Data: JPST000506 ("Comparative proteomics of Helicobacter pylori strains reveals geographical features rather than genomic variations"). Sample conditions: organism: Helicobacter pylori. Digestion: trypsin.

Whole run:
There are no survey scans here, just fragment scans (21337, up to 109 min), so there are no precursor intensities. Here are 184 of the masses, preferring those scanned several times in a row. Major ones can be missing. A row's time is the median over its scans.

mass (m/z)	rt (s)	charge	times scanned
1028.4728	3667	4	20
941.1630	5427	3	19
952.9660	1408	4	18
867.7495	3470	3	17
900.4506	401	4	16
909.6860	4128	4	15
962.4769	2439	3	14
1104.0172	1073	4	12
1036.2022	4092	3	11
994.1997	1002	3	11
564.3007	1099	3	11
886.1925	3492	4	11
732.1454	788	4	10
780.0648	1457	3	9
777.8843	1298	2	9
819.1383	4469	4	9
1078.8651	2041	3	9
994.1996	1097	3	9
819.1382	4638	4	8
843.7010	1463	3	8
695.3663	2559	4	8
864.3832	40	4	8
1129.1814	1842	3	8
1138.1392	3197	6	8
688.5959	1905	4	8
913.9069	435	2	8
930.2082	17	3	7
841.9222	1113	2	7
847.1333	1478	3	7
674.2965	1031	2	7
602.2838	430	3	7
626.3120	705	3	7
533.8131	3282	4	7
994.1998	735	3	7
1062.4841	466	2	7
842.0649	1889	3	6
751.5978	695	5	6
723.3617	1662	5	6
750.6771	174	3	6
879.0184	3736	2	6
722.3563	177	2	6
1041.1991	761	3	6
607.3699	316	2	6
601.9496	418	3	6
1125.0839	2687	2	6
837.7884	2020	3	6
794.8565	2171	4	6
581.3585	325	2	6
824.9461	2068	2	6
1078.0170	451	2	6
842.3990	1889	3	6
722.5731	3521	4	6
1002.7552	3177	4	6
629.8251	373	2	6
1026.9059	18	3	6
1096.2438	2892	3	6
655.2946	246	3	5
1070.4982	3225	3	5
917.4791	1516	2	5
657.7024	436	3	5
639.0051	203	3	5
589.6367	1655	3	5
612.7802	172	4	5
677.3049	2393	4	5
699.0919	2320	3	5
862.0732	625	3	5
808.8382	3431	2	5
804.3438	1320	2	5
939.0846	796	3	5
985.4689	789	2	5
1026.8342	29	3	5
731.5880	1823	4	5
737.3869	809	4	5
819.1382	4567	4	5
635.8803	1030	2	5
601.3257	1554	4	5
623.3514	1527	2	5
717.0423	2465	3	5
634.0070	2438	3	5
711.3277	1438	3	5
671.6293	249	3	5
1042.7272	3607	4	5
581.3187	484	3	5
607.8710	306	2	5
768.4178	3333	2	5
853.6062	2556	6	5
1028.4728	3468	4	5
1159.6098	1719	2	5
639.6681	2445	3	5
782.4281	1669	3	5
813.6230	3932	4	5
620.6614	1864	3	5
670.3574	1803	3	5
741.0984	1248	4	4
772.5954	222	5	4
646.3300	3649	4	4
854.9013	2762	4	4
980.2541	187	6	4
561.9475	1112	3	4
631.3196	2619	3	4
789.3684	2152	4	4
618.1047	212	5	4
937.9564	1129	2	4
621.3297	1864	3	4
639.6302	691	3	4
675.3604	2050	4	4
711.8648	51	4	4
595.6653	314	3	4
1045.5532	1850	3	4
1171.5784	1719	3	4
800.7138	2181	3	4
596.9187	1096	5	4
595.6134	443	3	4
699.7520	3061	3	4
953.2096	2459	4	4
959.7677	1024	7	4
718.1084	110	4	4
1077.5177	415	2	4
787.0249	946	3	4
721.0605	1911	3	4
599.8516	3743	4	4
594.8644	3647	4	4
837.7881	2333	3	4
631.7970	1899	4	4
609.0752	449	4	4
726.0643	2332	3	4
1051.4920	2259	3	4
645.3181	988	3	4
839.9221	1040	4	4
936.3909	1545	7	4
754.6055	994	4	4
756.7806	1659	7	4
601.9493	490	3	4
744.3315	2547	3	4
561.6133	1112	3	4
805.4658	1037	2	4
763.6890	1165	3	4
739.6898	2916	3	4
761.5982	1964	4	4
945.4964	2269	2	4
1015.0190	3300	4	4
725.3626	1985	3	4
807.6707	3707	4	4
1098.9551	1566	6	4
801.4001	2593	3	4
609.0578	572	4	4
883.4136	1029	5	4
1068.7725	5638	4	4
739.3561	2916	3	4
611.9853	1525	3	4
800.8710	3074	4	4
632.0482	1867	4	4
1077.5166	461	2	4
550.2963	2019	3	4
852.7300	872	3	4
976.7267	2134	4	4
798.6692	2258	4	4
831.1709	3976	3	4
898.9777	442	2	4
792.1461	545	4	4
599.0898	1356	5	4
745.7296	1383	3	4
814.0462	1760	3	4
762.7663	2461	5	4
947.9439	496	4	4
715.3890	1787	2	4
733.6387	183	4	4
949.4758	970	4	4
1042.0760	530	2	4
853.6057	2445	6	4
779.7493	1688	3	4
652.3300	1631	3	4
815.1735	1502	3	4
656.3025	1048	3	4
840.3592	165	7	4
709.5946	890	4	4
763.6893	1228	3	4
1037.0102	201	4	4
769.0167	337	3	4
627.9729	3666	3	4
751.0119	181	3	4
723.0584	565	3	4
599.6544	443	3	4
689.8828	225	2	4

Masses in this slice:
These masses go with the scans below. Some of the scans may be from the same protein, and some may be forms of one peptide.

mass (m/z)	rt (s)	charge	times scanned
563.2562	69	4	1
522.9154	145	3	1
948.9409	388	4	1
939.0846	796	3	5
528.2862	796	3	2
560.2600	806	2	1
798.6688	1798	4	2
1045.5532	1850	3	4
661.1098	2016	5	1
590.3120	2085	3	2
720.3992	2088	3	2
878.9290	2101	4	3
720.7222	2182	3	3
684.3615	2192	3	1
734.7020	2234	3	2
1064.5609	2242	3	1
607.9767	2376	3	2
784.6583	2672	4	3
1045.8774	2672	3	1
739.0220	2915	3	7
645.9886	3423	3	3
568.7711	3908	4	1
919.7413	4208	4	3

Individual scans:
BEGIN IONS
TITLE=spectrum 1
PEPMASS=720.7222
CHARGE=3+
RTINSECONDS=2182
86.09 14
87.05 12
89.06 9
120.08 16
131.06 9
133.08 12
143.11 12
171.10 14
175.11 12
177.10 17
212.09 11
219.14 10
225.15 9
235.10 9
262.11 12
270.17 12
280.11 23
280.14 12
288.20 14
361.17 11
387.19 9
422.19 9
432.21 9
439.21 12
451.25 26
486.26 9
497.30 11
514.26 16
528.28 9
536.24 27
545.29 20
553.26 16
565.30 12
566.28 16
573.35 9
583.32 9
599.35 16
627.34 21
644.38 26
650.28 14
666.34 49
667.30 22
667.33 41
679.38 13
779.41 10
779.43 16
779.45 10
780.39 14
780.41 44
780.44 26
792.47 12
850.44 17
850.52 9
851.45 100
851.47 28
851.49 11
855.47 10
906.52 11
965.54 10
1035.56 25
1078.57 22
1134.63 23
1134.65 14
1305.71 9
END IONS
Explained peaks:
  288.20 y2
  451.25 y3
  566.28 y4
  667.33 y5
  780.41 y6
  851.47 y7
  1078.57 y9
  1305.71 y11
  171.10 b2
  270.17 b3
  644.38 b6
  855.47 b8
  650.28 y5-NH3
  514.26 b5-NH3
  627.34 b6-NH3
  432.21 int(AVFN)
  553.26 int(PNLNN)
  666.34 int(PNLNNL)
  86.09 imm L/I
Matches:
- VAVFNLPNLNNLAITN(+0.98)YIR, probability 85%
Source protein: Cytotoxin associated protein A (cagA, Q60FQ7)

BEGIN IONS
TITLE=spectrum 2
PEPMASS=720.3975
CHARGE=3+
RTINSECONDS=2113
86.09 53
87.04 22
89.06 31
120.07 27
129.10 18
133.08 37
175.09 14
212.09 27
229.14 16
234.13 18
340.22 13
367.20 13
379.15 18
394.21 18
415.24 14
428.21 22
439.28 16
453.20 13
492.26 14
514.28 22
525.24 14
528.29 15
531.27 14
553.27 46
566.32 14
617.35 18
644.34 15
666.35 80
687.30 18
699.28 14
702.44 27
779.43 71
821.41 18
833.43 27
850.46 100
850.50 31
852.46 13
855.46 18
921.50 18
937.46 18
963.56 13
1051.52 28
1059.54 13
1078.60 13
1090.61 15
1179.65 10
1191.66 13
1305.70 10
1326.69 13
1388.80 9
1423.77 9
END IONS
Compared with scan 1, the neutral mass is about 0.97 Da lighter. The peaks in common include scan 1's b8. Shifted by that mass: scan 1's y5 to 666.35, y6 to 779.43.
Explained peaks:
  666.35 y5
  779.43 y6
  850.46 y7
  963.56 y8
  1191.66 y10
  531.27 b5
  855.46 b8
  833.43 y7-NH3
  1059.54 y9-H2O
  644.34 y11-NH3++
  514.28 b5-NH3
  1179.65 b11-NH3
  379.15 int(TNY)
  553.27 int(PNLNN)
Matches:
- VAVFNLPNLNNLAITNYIR, probability 50%
- VAVFNLPNLNNLAITNYLR, probability 35%
Source protein: Cytotoxin associated protein A (cagA, Q60FQ7)

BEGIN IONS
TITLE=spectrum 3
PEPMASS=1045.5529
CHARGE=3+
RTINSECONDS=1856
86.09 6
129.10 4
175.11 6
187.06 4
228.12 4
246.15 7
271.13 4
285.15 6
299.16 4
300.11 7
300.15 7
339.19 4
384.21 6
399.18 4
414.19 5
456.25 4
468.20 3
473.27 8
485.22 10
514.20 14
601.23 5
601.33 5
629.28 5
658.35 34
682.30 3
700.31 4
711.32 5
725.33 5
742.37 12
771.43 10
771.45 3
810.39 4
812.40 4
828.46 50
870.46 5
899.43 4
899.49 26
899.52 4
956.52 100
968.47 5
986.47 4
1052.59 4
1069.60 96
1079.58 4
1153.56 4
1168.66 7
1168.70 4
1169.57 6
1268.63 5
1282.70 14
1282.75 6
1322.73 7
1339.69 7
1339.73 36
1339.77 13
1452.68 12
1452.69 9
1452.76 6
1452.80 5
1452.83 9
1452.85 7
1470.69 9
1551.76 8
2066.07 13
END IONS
Explained peaks:
  175.11 y1
  246.15 y2
  473.27 y4
  601.33 y5
  658.35 y6
  771.45 y7
  828.46 y8
  899.52 y9
  956.52 y10
  1069.60 y11
  1168.70 y12
  1282.70 y13
  1339.73 y14
  1452.83 y15
  187.06 b2
  300.15 b3
  414.19 b4
  485.22 b5
  629.28 b7
  742.37 b8
  870.46 b9
  1169.57 b12
  1268.63 b13
  1470.69 b15
  2066.07 b21
  456.25 y4-NH3
  1052.59 y11-NH3
  1322.73 y14-NH3
  468.20 b5-NH3
  725.33 b8-NH3
  1452.69 b15-H2O
  1551.76 b16-H2O
  300.11 int(PSD)
  399.18 int(PSDV)
  601.23 int(PSDVDS)
Matches:
- DALNASGLKPSDVDSVILGNVLGAGLGQNIAR, probability 99%
Source protein: a variant or close relative of Acetyl-CoA C-acetyltransferase (F7218_07425, A0A7K1P1U1)

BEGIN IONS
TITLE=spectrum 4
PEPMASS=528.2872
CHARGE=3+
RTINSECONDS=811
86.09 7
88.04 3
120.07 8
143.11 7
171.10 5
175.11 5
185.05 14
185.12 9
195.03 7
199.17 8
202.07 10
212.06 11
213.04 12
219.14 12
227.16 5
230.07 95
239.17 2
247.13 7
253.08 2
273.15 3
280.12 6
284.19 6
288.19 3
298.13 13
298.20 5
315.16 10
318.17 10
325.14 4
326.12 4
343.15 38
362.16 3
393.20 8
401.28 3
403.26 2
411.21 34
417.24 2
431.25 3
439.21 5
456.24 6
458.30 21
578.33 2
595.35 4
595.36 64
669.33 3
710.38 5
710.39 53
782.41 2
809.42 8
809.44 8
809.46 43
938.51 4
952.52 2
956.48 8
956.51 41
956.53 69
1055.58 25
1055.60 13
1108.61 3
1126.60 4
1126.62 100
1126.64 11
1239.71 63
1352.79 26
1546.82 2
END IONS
Explained peaks:
  175.11 y1
  288.19 y2
  401.28 y3
  458.30 y4
  595.36 y5
  710.39 y6
  809.46 y7
  956.53 y8
  1055.60 y9
  1126.64 y10
  1239.71 y11
  1352.79 y12
  230.07 b2
  343.15 b3
  456.24 b4
  578.33 y5-NH3
  938.51 y8-H2O
  1108.61 y10-H2O
  212.06 b2-H2O
  213.04 b2-NH3
  325.14 b3-H2O
  326.12 b3-NH3
  439.21 b4-NH3
  88.04 a1
  202.07 a2
  315.16 a3
  362.16 int(FVD)
  417.24 int(AVFV)
  431.25 int(IAVF)
  86.09 imm L/I
Matches:
- DNLIAVFVDHGLLR picked at isotope +1, probability 90%
Source protein: GMP synthase [glutamine-hydrolyzing] (guaA, A0A7K1P1P9)

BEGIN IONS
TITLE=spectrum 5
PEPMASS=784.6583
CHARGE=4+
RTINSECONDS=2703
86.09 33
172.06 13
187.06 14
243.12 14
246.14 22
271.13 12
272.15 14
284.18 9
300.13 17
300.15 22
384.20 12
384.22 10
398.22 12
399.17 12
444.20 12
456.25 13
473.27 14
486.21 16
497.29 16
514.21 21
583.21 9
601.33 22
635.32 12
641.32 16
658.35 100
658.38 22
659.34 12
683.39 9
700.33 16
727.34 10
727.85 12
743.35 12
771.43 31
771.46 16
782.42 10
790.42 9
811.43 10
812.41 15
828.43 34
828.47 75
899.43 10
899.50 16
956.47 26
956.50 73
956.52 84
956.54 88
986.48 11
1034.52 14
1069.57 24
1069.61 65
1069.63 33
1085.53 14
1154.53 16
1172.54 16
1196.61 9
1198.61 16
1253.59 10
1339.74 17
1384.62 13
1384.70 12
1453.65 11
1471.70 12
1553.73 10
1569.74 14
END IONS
Explained peaks:
  473.27 y4
  601.33 y5
  658.35 y6
  771.46 y7
  828.47 y8
  899.50 y9
  956.52 y10
  1069.61 y11
  1339.74 y14
  187.06 b2
  300.15 b3
  1384.62 b14
  1471.70 b15
  456.25 y4-NH3
  641.32 y6-NH3
  811.43 y8-NH3
  1453.65 b15-H2O
  1553.73 b16-NH3
  272.15 a3
  384.22 int(LGNV)
  514.21 int(PSDVD)
  86.09 imm L/I
Matches:
- DALNASGLEPSDVDSVILGNVLGAGLGQNIAR, probability 85%
Source protein: a variant or close relative of Acetyl-CoA C-acetyltransferase (F7218_07425, A0A7K1P1U1)

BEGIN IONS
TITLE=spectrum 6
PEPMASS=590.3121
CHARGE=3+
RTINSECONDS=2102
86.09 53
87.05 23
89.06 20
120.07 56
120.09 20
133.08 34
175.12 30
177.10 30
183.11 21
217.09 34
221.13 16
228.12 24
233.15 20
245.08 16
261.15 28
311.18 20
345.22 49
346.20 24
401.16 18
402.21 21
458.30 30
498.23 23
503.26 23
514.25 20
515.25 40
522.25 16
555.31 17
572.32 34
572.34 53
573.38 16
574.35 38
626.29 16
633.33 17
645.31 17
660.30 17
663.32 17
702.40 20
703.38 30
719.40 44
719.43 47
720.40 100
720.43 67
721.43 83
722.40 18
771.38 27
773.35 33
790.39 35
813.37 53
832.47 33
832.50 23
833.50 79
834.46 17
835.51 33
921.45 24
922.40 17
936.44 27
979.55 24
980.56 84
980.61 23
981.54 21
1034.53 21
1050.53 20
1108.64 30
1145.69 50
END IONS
Explained peaks:
  175.12 y1
  345.22 y3
  458.30 y4
  572.34 y5
  719.43 y6
  832.50 y7
  979.55 y8
  720.40 y12++
  228.12 b2
  514.25 b5
  936.44 b8
  221.13 y4-NH3++
  555.31 y5-NH3
  702.40 y6-NH3
  311.18 b3-H2O
  771.38 b7-H2O
  401.16 int(NTAN)
  522.25 int(FLFN)
  86.09 imm L/I
  515.25 b5 isotope
  720.43 y6 isotope
  833.50 y7 isotope
  980.56 y8 isotope
Matches:
- INTANFQFLFNLGLR picked at isotope +1, probability 85%
Source protein: Adhesin-binding fucosylated histo-blood group antigen (babB, Q7WV71)

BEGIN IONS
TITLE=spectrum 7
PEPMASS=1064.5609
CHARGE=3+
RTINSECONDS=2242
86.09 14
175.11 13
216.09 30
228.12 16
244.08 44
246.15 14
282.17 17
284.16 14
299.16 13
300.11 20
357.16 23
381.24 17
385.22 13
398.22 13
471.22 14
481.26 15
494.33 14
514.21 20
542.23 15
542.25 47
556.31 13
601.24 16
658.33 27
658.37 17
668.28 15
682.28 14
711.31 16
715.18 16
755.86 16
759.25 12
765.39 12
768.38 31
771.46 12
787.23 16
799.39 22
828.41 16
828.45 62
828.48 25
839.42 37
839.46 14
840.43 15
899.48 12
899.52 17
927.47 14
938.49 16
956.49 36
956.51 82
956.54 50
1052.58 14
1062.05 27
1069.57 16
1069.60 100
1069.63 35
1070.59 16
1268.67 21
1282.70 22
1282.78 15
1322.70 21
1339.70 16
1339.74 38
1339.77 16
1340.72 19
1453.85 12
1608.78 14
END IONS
Explained peaks:
  175.11 y1
  246.15 y2
  658.37 y6
  771.46 y7
  828.48 y8
  899.52 y9
  956.51 y10
  1069.60 y11
  1282.70 y13
  1339.74 y14
  357.16 b3
  471.22 b4
  542.25 b5
  799.39 b8
  927.47 b9
  556.31 b11++
  1062.05 b21++
  1052.58 y11-NH3
  1322.70 y14-NH3
  668.28 b7-H2O
  755.86 b15-NH3++
  1608.78 b16-H2O
  216.09 a2
  899.48 a9
  514.21 int(PSDVD)
  601.24 int(PSDVDS)
  86.09 imm L/I
  1070.59 y11 isotope
  1340.72 y14 isotope
Matches:
- (+57.02)-DALNASGLKPSDVDSVILGNVLGAGLGQNIAR, probability 40%
Source protein: a variant or close relative of Acetyl-CoA C-acetyltransferase (F7218_07425, A0A7K1P1U1), if the peptide is right

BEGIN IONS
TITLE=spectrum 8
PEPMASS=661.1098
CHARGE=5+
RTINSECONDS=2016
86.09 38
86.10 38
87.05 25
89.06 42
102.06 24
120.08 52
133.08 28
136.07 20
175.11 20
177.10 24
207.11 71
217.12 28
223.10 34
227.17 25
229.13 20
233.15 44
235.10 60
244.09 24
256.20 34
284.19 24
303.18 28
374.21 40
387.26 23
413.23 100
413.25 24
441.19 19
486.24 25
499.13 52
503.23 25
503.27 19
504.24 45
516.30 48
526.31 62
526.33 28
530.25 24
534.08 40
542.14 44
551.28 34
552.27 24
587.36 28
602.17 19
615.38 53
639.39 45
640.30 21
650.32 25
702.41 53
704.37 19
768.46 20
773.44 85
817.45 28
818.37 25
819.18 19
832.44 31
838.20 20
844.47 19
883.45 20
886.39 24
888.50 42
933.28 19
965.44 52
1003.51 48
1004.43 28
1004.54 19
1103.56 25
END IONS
Explained peaks:
  175.11 y1
  303.18 y3
  374.21 y4
  503.23 y5
  818.37 y8
  965.44 y9
  235.10 b2
  229.13 y2-NH3
  486.24 y5-NH3
  207.11 a2
  650.32 int(PPQLDV)
  86.09 imm L/I
  120.08 imm F
Matches:
- SFVPPQLDVLSYGGAEYFTQHFDTVEAGAR, probability 60%
Source protein: TonB-dependent receptor family protein (F7218_02790, A0A7K1NZE2), if the peptide is right

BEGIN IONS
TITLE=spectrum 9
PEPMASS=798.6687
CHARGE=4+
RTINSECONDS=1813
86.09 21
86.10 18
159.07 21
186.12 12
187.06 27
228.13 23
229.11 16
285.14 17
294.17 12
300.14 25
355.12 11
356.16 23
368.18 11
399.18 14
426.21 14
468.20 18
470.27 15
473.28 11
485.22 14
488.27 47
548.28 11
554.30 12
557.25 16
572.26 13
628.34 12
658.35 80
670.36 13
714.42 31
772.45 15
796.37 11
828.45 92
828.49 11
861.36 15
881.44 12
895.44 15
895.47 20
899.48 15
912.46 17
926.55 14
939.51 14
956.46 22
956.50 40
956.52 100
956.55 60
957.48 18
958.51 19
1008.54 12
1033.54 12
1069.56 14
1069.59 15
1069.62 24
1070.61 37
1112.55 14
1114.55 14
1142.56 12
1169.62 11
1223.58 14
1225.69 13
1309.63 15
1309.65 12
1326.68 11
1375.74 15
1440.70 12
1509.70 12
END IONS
Explained peaks:
  473.28 y4
  658.35 y6
  828.45 y8
  899.48 y9
  956.52 y10
  1069.62 y11
  670.36 y14++
  1069.59 y21++
  1225.69 y24++
  187.06 b2
  300.14 b3
  485.22 b5
  572.26 b6
  1440.70 b14
  939.51 y10-NH3
  470.27 y10-NH3++
  468.20 b5-NH3
  1509.70 b15-H2O
  159.07 a2
  228.13 int(GLG)
  285.14 int(LGN)
  86.10 imm L/I
Matches:
- DALNASGLKPSD(+57.02)VDSVILGNVLGAGLGQNIAR, probability 15%
- DALNASGLKPSDVD(+57.02)SVILGNVLGAGLGQNIAR, probability 15%
- DALNASGLK(+57.02)PSDVDSVILGNVLGAGLGQNIAR, probability 10%
Source protein: a variant or close relative of Acetyl-CoA C-acetyltransferase (F7218_07425, A0A7K1P1U1), if the peptide is right

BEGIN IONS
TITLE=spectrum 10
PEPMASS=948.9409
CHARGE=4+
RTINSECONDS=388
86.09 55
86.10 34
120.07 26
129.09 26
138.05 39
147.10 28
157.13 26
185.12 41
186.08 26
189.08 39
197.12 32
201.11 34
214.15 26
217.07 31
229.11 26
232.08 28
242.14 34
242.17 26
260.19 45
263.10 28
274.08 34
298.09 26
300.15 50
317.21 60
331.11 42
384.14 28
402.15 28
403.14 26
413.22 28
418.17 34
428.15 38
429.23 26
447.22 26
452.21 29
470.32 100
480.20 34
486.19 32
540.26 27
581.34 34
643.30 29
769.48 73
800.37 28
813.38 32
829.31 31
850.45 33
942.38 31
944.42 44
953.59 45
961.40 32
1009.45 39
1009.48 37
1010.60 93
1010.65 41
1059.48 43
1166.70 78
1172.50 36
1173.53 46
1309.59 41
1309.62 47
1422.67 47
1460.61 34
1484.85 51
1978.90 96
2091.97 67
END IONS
Explained peaks:
  260.19 y2
  317.21 y3
  1009.48 y9
  1172.50 y10
  1309.59 y11
  1422.67 y12
  540.26 y14+++
  1978.90 y18
  2091.97 y19
  1059.48 b10
  1460.61 b14
  429.23 y4-NH3
  428.15 b4-H2O
  829.31 b8-H2O
  942.38 b9-H2O
  944.42 prec-H2O++++
  300.15 int(GEL)
  418.17 int(GSWS)
  447.22 int(FEGL)
  86.10 imm L/I
Matches:
- N(+0.98)GSWSQGELVSENALQLSEGSPVLHYGQAC(+57.02)FEGLK, probability 40%
- N(+0.98)GSWSQGELVSENALQISEGSPVLHYGQAC(+57.02)FEGLK, probability 40%
- NGSWSQGELVSENALQLSEGSPVLHYGQAC(+57.02)FEGLK picked at isotope +1, probability 5%
Source protein: Branched-chain-amino-acid aminotransferase (ilvE, Q9ZJF1)

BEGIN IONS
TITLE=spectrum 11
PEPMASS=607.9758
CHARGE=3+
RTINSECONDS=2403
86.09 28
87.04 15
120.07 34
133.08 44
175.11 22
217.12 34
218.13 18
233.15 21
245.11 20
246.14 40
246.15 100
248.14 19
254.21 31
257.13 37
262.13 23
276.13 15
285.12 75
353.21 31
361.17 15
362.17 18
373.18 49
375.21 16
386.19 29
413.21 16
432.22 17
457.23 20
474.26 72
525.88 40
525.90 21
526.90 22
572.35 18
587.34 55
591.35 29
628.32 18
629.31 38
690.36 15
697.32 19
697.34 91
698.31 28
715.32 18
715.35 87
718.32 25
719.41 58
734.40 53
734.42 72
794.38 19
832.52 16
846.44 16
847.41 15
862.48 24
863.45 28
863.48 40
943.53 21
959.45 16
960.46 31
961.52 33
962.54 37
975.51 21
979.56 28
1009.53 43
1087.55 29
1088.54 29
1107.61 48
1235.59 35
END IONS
Explained peaks:
  246.15 y2
  361.17 y3
  474.26 y4
  587.34 y5
  734.42 y6
  862.48 y7
  1009.53 y8
  285.12 b2
  628.32 b5
  715.35 b6
  959.45 b8
  1087.55 b9
  457.23 y4-NH3
  1088.54 y9-H2O
  697.34 b6-H2O
  794.38 b7-H2O
  257.13 a2
  373.18 int(PFQ)
  86.09 imm L/I
  863.48 y7 isotope
  960.46 b8 isotope
Matches:
- HFPFVSPFQFILDAR picked at isotope +1, probability 85%
Source protein: TonB-dependent receptor family protein (F7218_02790, A0A7K1NZE2)

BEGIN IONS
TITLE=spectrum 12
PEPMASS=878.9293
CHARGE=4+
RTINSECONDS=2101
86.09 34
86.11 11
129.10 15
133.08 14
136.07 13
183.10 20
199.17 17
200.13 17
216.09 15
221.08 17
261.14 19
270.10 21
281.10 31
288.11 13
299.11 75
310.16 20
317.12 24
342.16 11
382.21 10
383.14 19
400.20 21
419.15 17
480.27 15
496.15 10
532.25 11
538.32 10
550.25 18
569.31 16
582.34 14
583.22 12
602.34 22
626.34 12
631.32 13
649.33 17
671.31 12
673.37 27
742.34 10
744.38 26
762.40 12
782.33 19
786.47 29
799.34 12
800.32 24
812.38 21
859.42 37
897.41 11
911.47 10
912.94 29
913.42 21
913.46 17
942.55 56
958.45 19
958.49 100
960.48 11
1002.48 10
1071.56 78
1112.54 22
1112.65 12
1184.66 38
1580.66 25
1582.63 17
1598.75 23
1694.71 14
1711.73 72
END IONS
Explained peaks:
  261.14 y2
  960.48 y8
  958.49 y24+++
  342.16 b3
  742.34 b12++
  1598.75 b13
  129.10 y1-H2O
  1071.56 y19-NH3++
  1580.66 b13-H2O
  911.47 b15-H2O++
  200.13 a2
  86.09 imm L/I
  136.07 imm Y
Matches:
- (+57.02)-GINNPSFYLYKEDQLTGSQRALSQEEILNK, probability 30%
Source protein: a variant or close relative of Cytotoxin associated protein A (cagA, Q60FQ7), if the peptide is right

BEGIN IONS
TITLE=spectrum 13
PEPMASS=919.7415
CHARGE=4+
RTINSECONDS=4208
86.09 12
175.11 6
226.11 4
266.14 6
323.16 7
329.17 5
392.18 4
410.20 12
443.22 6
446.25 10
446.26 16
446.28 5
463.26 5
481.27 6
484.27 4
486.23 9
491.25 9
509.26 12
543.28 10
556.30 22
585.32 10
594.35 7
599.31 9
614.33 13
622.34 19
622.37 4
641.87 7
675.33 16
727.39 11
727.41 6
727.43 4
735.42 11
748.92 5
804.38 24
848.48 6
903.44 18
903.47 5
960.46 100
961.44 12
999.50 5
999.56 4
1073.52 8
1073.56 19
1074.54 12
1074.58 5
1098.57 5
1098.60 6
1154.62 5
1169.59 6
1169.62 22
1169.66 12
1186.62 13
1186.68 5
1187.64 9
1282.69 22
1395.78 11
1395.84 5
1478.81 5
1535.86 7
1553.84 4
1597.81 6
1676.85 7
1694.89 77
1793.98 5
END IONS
Explained peaks:
  175.11 y1
  446.26 y4
  675.33 y6
  804.38 y7
  903.44 y8
  960.46 y9
  1073.56 y10
  1186.62 y11
  1597.81 y16
  1694.89 y17
  1793.98 y18
  329.17 b3
  443.22 b4
  556.30 b5
  999.50 b9
  1098.60 b10
  1169.62 b11
  585.32 b11++
  1282.69 b12
  641.87 b12++
  1395.78 b13
  748.92 b14++
  1553.84 b15
  543.28 y5-H2O
  1169.59 y11-NH3
  1676.85 y17-H2O
  491.25 b9-H2O++
  1478.81 b14-H2O
  1535.86 b15-H2O
  1187.64 b24-NH3++
  410.20 int(PPAGS)
  486.23 int(PSMVA)
  509.26 int(PPAGSV)
  599.31 int(PSMVAL)
  86.09 imm L/I
  1074.54 y10 isotope
Matches:
- SIQNLKPSMVALITGLSEVPPAGSVLIGVENDSIAR, probability 99%
Source protein: Translation initiation factor IF-2 (infB, Q9ZM46)

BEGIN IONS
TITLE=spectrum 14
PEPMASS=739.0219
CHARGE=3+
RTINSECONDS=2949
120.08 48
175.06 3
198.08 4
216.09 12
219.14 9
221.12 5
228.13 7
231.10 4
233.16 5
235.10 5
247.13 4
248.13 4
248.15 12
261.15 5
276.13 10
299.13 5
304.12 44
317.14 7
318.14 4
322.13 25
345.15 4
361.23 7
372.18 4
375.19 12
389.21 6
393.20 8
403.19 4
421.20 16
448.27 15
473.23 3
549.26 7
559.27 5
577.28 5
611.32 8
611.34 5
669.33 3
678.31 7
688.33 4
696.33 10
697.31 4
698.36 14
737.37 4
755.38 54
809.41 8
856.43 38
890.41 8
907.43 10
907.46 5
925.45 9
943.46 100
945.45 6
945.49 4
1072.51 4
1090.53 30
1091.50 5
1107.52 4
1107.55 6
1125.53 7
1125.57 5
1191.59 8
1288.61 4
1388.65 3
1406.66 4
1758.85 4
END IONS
Explained peaks:
  248.15 y2
  361.23 y3
  448.27 y4
  611.34 y5
  698.36 y6
  755.38 y7
  856.43 y8
  943.46 y9
  1090.53 y10
  1191.59 y11
  1406.66 y13
  175.06 b2
  322.13 b3
  421.20 b4
  549.26 b5
  696.33 b6
  809.41 b7
  1125.57 b10
  737.37 y7-H2O
  925.45 y9-H2O
  1072.51 y10-H2O
  1288.61 y12-NH3
  1388.65 y13-H2O
  304.12 b3-H2O
  403.19 b4-H2O
  678.31 b6-H2O
  1107.55 b10-H2O
  248.13 int(QF-CO)
  276.13 int(QF)
  299.13 int(TNT-H2O)
  317.14 int(TNT)
  375.19 int(FVQ)
  389.21 int(QFL)
Matches:
- SSFVQFLTNTFSTGSYSLTK, probability 99%
Source protein: a variant or close relative of Cytotoxin associated protein A (cagA, Q60FQ7)

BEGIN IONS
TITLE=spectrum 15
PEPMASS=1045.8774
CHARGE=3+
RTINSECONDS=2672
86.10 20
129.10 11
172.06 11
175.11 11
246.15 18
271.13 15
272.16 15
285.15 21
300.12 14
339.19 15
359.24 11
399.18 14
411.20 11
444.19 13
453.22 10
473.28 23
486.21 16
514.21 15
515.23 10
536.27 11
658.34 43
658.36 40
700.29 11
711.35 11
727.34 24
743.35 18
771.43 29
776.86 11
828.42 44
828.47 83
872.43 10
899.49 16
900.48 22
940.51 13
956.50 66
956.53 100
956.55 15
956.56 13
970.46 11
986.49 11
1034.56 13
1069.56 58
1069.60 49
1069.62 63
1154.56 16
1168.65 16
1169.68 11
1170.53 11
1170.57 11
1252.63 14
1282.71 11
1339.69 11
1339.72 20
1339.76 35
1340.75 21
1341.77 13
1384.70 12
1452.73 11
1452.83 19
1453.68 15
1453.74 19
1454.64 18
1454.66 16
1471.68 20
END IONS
Same neutral mass as scan 5, in a different charge state. The peaks in common include that scan's b15, y4, y6, y8, y9, y10, y11 and y14.
Explained peaks:
  359.24 y3
  473.28 y4
  658.36 y6
  771.43 y7
  828.47 y8
  899.49 y9
  956.53 y10
  1069.62 y11
  1168.65 y12
  1282.71 y13
  1339.76 y14
  1452.83 y15
  1170.53 b12
  1471.68 b15
  1453.68 b15-H2O
  1454.64 b15-NH3
  272.16 a3
  300.12 int(PSD)
  514.21 int(PSDVD)
  86.10 imm L/I
  1340.75 y14 isotope
  1341.77 y14 2nd isotope
  1454.66 b15-H2O isotope
Matches:
- DALNASGLEPSDVDSVILGNVLGAGLGQNIAR, probability 85%
Source protein: a variant or close relative of Acetyl-CoA C-acetyltransferase (F7218_07425, A0A7K1P1U1)

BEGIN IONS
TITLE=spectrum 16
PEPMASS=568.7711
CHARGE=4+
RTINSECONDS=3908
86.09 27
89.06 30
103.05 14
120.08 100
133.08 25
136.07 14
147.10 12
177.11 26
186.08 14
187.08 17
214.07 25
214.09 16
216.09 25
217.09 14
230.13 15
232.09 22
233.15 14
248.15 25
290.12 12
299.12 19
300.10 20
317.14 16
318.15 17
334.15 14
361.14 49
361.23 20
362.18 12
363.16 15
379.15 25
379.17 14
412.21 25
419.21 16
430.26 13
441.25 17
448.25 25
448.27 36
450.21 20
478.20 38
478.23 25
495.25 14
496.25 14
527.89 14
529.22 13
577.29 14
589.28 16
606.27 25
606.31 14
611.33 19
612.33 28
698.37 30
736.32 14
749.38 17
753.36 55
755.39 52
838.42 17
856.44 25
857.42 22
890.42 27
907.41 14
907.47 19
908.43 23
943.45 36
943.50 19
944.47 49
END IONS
Against scan 14, the neutral mass is about 57.01 Da heavier. Recurring here: scan 14's y2, y3, y4, y5, y6, y7 and y8. Shifted by that mass: that scan's b6 to 753.36.
Explained peaks:
  248.15 y2
  361.23 y3
  448.27 y4
  611.33 y5
  698.37 y6
  755.39 y7
  856.44 y8
  943.50 y9
  232.09 b2
  379.15 b3
  478.23 b4
  606.31 b5
  753.36 b6
  430.26 y4-H2O
  838.42 y8-H2O
  214.09 b2-H2O
  361.14 b3-H2O
  589.28 b5-NH3
  736.32 b6-NH3
  363.16 int(NTF)
Matches:
- (+57.02)-SSFVQFLTNTFSTGSYSLTK, probability 70%
Source protein: a variant or close relative of Cytotoxin associated protein A (cagA, Q60FQ7), if the peptide is right

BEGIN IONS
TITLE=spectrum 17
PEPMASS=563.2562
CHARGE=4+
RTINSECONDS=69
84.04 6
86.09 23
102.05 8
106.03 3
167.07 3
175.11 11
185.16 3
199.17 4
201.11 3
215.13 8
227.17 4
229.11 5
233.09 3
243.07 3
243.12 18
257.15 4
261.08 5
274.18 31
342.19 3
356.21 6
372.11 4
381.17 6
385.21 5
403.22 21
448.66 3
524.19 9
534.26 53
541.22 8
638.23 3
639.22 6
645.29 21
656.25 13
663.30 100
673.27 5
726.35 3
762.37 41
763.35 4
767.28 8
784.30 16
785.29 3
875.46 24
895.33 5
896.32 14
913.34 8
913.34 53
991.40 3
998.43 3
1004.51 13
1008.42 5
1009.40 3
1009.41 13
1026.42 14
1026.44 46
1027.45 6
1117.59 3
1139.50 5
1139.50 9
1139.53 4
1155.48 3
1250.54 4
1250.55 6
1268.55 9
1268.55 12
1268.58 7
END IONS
Explained peaks: no assignments
Matches: no reliable match

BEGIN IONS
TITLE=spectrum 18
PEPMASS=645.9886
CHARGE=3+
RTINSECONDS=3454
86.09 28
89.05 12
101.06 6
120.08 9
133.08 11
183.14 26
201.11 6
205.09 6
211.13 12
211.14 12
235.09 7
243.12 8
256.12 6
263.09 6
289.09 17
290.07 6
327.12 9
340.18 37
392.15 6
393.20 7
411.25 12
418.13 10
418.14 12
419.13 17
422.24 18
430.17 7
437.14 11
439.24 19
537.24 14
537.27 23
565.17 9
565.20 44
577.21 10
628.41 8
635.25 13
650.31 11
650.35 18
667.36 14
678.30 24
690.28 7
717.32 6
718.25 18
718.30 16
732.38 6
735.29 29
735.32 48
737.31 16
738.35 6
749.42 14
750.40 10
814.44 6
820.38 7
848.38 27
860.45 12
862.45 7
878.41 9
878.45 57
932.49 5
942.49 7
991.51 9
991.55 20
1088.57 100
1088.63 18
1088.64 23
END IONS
Explained peaks:
  422.24 y3
  537.27 y4
  650.35 y5
  749.42 y6
  878.45 y7
  991.55 y8
  1088.63 y9
  289.09 b2
  418.14 b3
  565.20 b4
  678.30 b5
  735.32 b6
  848.38 b7
  732.38 y6-NH3
  860.45 y7-H2O
  717.32 b6-H2O
  419.13 int(C(+57.02)EF-H2O)
  437.14 int(C(+57.02)EF)
  667.36 int(PLEVLD)
  86.09 imm L/I
  120.08 imm F
Matches:
- (+57.02)-AC(+57.02)EFLGIPLEVLDFQK, probability 75%
Source protein: tRNA-specific 2-thiouridylase MnmA (mnmA, Q9ZJQ0), if the peptide is right

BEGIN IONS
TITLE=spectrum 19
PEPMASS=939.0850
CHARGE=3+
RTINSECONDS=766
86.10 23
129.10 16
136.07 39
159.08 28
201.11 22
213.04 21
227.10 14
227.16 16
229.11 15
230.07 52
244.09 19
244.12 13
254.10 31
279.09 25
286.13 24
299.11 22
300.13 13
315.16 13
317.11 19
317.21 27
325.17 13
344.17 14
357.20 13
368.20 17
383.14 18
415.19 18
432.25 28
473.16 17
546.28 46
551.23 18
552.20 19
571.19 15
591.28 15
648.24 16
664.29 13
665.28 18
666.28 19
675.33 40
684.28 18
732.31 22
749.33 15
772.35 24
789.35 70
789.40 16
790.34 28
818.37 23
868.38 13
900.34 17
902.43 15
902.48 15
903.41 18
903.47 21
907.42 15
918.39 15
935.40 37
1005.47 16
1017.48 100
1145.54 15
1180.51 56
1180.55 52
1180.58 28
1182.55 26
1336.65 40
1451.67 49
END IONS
Explained peaks:
  317.21 y3
  432.25 y4
  546.28 y5
  675.33 y6
  789.35 y7
  902.43 y8
  1017.48 y9
  1180.55 y10
  1336.65 y12
  1451.67 y13
  317.11 b3
  772.35 y7-NH3
  1005.47 y17-H2O++
  213.04 b2-NH3
  571.19 b6-NH3
  684.28 b7-NH3
  473.16 int(NENN(+0.98))
  551.23 int(SNYW)
  86.10 imm L/I
Matches:
- DNSPSSISNYWLDGVYDINENN(+0.98)GIK, probability 90%
Source protein: TonB-dependent receptor family protein (F7218_02790, A0A7K1NZE2)

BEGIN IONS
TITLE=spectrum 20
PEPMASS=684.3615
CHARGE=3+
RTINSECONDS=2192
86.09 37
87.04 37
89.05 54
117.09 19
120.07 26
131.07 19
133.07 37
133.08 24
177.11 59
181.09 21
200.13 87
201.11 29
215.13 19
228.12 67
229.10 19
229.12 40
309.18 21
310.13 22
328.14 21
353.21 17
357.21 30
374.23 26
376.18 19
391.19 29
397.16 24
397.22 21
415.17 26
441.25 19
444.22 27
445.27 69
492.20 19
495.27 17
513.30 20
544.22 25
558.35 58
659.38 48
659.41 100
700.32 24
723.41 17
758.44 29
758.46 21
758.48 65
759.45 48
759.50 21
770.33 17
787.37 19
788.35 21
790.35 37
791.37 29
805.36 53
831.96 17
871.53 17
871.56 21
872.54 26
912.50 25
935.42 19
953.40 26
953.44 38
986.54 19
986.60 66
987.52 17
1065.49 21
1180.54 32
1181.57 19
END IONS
Explained peaks:
  374.23 y3
  445.27 y4
  558.35 y5
  659.41 y6
  758.48 y7
  871.56 y8
  986.60 y9
  912.50 y16++
  228.12 b2
  391.19 b3
  805.36 b7
  1065.49 b9
  1180.54 b10
  357.21 y3-NH3
  723.41 y13-NH3++
  700.32 b6-H2O
  787.37 b7-H2O
  376.18 int(FID)
Matches:
- (+57.02)-GIYPTESFIDIVTLAQVK, probability 70%
Source protein: Outer membrane protein (HPATCC43504_01106, A0AAD1G3Q6), if the peptide is right

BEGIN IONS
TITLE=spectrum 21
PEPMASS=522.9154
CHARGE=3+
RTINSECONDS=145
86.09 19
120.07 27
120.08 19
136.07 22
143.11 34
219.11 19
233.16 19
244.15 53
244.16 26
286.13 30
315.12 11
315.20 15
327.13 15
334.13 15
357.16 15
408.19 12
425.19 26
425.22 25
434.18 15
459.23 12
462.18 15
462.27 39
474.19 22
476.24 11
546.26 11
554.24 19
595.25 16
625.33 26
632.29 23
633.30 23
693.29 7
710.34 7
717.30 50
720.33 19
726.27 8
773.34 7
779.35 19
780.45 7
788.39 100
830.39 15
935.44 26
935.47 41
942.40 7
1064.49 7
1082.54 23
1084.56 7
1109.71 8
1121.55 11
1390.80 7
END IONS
Explained peaks:
  244.16 y2
  315.20 y3
  462.27 y4
  625.33 y5
  788.39 y6
  935.47 y7
  1082.54 y8
  286.13 b3
  357.16 b4
  632.29 b6
  779.35 b7
  942.40 b8
  315.12 int(DAQ)
  86.09 imm L/I
Matches:
- GLDAQFFYYFAPK, probability 99%
Source protein: Outer membrane protein (HPATCC43504_01106, A0AAD1G3Q6)

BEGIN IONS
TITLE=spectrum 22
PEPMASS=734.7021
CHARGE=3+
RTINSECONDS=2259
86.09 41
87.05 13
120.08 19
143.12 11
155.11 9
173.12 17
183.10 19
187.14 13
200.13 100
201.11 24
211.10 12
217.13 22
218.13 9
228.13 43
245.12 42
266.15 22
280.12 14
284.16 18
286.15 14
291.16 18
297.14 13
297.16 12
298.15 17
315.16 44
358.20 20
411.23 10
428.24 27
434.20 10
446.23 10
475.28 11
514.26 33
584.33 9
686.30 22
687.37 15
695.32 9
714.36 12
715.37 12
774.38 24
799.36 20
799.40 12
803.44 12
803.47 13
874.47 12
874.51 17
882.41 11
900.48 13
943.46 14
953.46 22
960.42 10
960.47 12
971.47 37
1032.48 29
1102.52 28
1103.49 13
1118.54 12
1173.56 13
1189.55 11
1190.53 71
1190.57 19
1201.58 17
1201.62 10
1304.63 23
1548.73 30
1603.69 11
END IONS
Explained peaks:
  284.16 y2
  514.26 y4
  714.36 y6
  960.42 y8
  1102.52 y10
  1189.55 y11
  228.13 b2
  315.16 b3
  428.24 b4
  266.15 y2-H2O
  211.10 b2-NH3
  297.16 b3-H2O
  298.15 b3-NH3
  411.23 b4-NH3
  87.05 a1
  200.13 a2
  358.20 int(IPF)
  86.09 imm L/I
  120.08 imm F
  715.37 y6 isotope
  1190.57 y11 isotope
Matches:
- NISLNIPFISAAMDTVTEHK picked at isotope +1, probability 50%
Source protein: a variant or close relative of Inosine-5'-monophosphate dehydrogenase (guaB, P56088), if the peptide is right

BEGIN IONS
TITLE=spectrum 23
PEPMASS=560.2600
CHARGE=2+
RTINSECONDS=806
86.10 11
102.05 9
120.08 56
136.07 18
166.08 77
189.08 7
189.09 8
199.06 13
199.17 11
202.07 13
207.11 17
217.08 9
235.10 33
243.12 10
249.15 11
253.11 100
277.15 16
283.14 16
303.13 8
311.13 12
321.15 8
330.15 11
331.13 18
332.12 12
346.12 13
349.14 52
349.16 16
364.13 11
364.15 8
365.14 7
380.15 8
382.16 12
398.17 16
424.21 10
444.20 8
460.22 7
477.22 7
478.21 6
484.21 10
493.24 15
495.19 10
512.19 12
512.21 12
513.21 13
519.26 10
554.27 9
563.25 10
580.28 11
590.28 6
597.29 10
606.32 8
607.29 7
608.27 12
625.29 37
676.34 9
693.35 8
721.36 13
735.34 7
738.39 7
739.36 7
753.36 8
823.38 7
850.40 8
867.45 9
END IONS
Explained peaks:
  253.11 y2
  382.16 y3
  349.16 b3
  512.21 b4
  625.29 b5
  738.39 b6
  867.45 b7
  364.15 y3-H2O
  477.22 y4-H2O
  753.36 y6-H2O
  331.13 b3-H2O
  332.12 b3-NH3
  495.19 b4-NH3
  607.29 b5-H2O
  608.27 b5-NH3
  721.36 b6-NH3
  850.40 b7-NH3
  321.15 a3
  484.21 a4
  398.17 int(SFY)
  86.10 imm L/I
Matches:
- NSFYLLESF, probability 99%
Source protein: a variant or close relative of Peptidoglycan DD-metalloendopeptidase Csd1 (csd1, A0AAW8XEK3)

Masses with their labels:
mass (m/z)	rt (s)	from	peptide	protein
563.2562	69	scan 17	no label	-
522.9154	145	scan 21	GLDAQFFYYFAPK	Outer membrane protein (A0AAD1G3Q6)
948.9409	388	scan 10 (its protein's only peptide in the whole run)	N(+0.98)GSWSQGELVSENALQLSEGSPVLHYGQAC(+57.02)FEGLK (I or L uncertain)	ilvE (rests on one peptide)
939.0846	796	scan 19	DNSPSSISNYWLDGVYDINENN(+0.98)GIK	TonB-dependent receptor family protein (A0A7K1NZE2)
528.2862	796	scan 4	DNLIAVFVDHGLLR picked at isotope +1	guaA
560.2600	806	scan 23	NSFYLLESF	a variant or close relative of csd1
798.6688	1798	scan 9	DALNASGLKPSD(+57.02)VDSVILGNVLGAGLGQNIAR (only a guess)	a variant or close relative of Acetyl-CoA C-acetyltransferase (A0A7K1P1U1), if the peptide is right
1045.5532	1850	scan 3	DALNASGLKPSDVDSVILGNVLGAGLGQNIAR	a variant or close relative of Acetyl-CoA C-acetyltransferase (A0A7K1P1U1)
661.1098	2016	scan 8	SFVPPQLDVLSYGGAEYFTQHFDTVEAGAR (uncertain)	TonB-dependent receptor family protein (A0A7K1NZE2), if the peptide is right
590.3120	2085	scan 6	INTANFQFLFNLGLR picked at isotope +1	babB
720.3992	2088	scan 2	VAVFNLPNLNNLAITNYIR (I or L uncertain)	cagA
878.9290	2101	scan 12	(+57.02)-GINNPSFYLYKEDQLTGSQRALSQEEILNK (only a guess)	a variant or close relative of cagA, if the peptide is right
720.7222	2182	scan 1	VAVFNLPNLNNLAITN(+0.98)YIR	cagA
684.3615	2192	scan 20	(+57.02)-GIYPTESFIDIVTLAQVK (uncertain)	Outer membrane protein (A0AAD1G3Q6), if the peptide is right
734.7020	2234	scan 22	NISLNIPFISAAMDTVTEHK picked at isotope +1 (only a guess)	a variant or close relative of guaB, if the peptide is right
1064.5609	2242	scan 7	(+57.02)-DALNASGLKPSDVDSVILGNVLGAGLGQNIAR (only a guess)	a variant or close relative of Acetyl-CoA C-acetyltransferase (A0A7K1P1U1), if the peptide is right
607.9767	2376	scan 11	HFPFVSPFQFILDAR picked at isotope +1	TonB-dependent receptor family protein (A0A7K1NZE2)
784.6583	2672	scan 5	DALNASGLEPSDVDSVILGNVLGAGLGQNIAR	a variant or close relative of Acetyl-CoA C-acetyltransferase (A0A7K1P1U1)
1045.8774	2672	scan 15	DALNASGLEPSDVDSVILGNVLGAGLGQNIAR	a variant or close relative of Acetyl-CoA C-acetyltransferase (A0A7K1P1U1)
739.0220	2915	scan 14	SSFVQFLTNTFSTGSYSLTK	a variant or close relative of cagA
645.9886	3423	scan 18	(+57.02)-AC(+57.02)EFLGIPLEVLDFQK (uncertain)	mnmA, if the peptide is right
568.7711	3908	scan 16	(+57.02)-SSFVQFLTNTFSTGSYSLTK (uncertain)	a variant or close relative of cagA, if the peptide is right
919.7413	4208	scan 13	SIQNLKPSMVALITGLSEVPPAGSVLIGVENDSIAR	infB

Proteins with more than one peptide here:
- Scans 1, 2 and 14: 2 peptides of Cytotoxin associated protein A (cagA, Q60FQ7) or of its close relatives. Scans 12 and 16 may belong here too.
- Scans 3, 5 and 15: 2 peptides of Acetyl-CoA C-acetyltransferase (F7218_07425, A0A7K1P1U1) or of its close relatives. Scans 7 and 9 may belong here too.
- Scans 11 and 19: 2 peptides of TonB-dependent receptor family protein (F7218_02790, A0A7K1NZE2). These scans cover residues 261-285 and 699-713 of its 841 residues. Scan 8 may belong here too.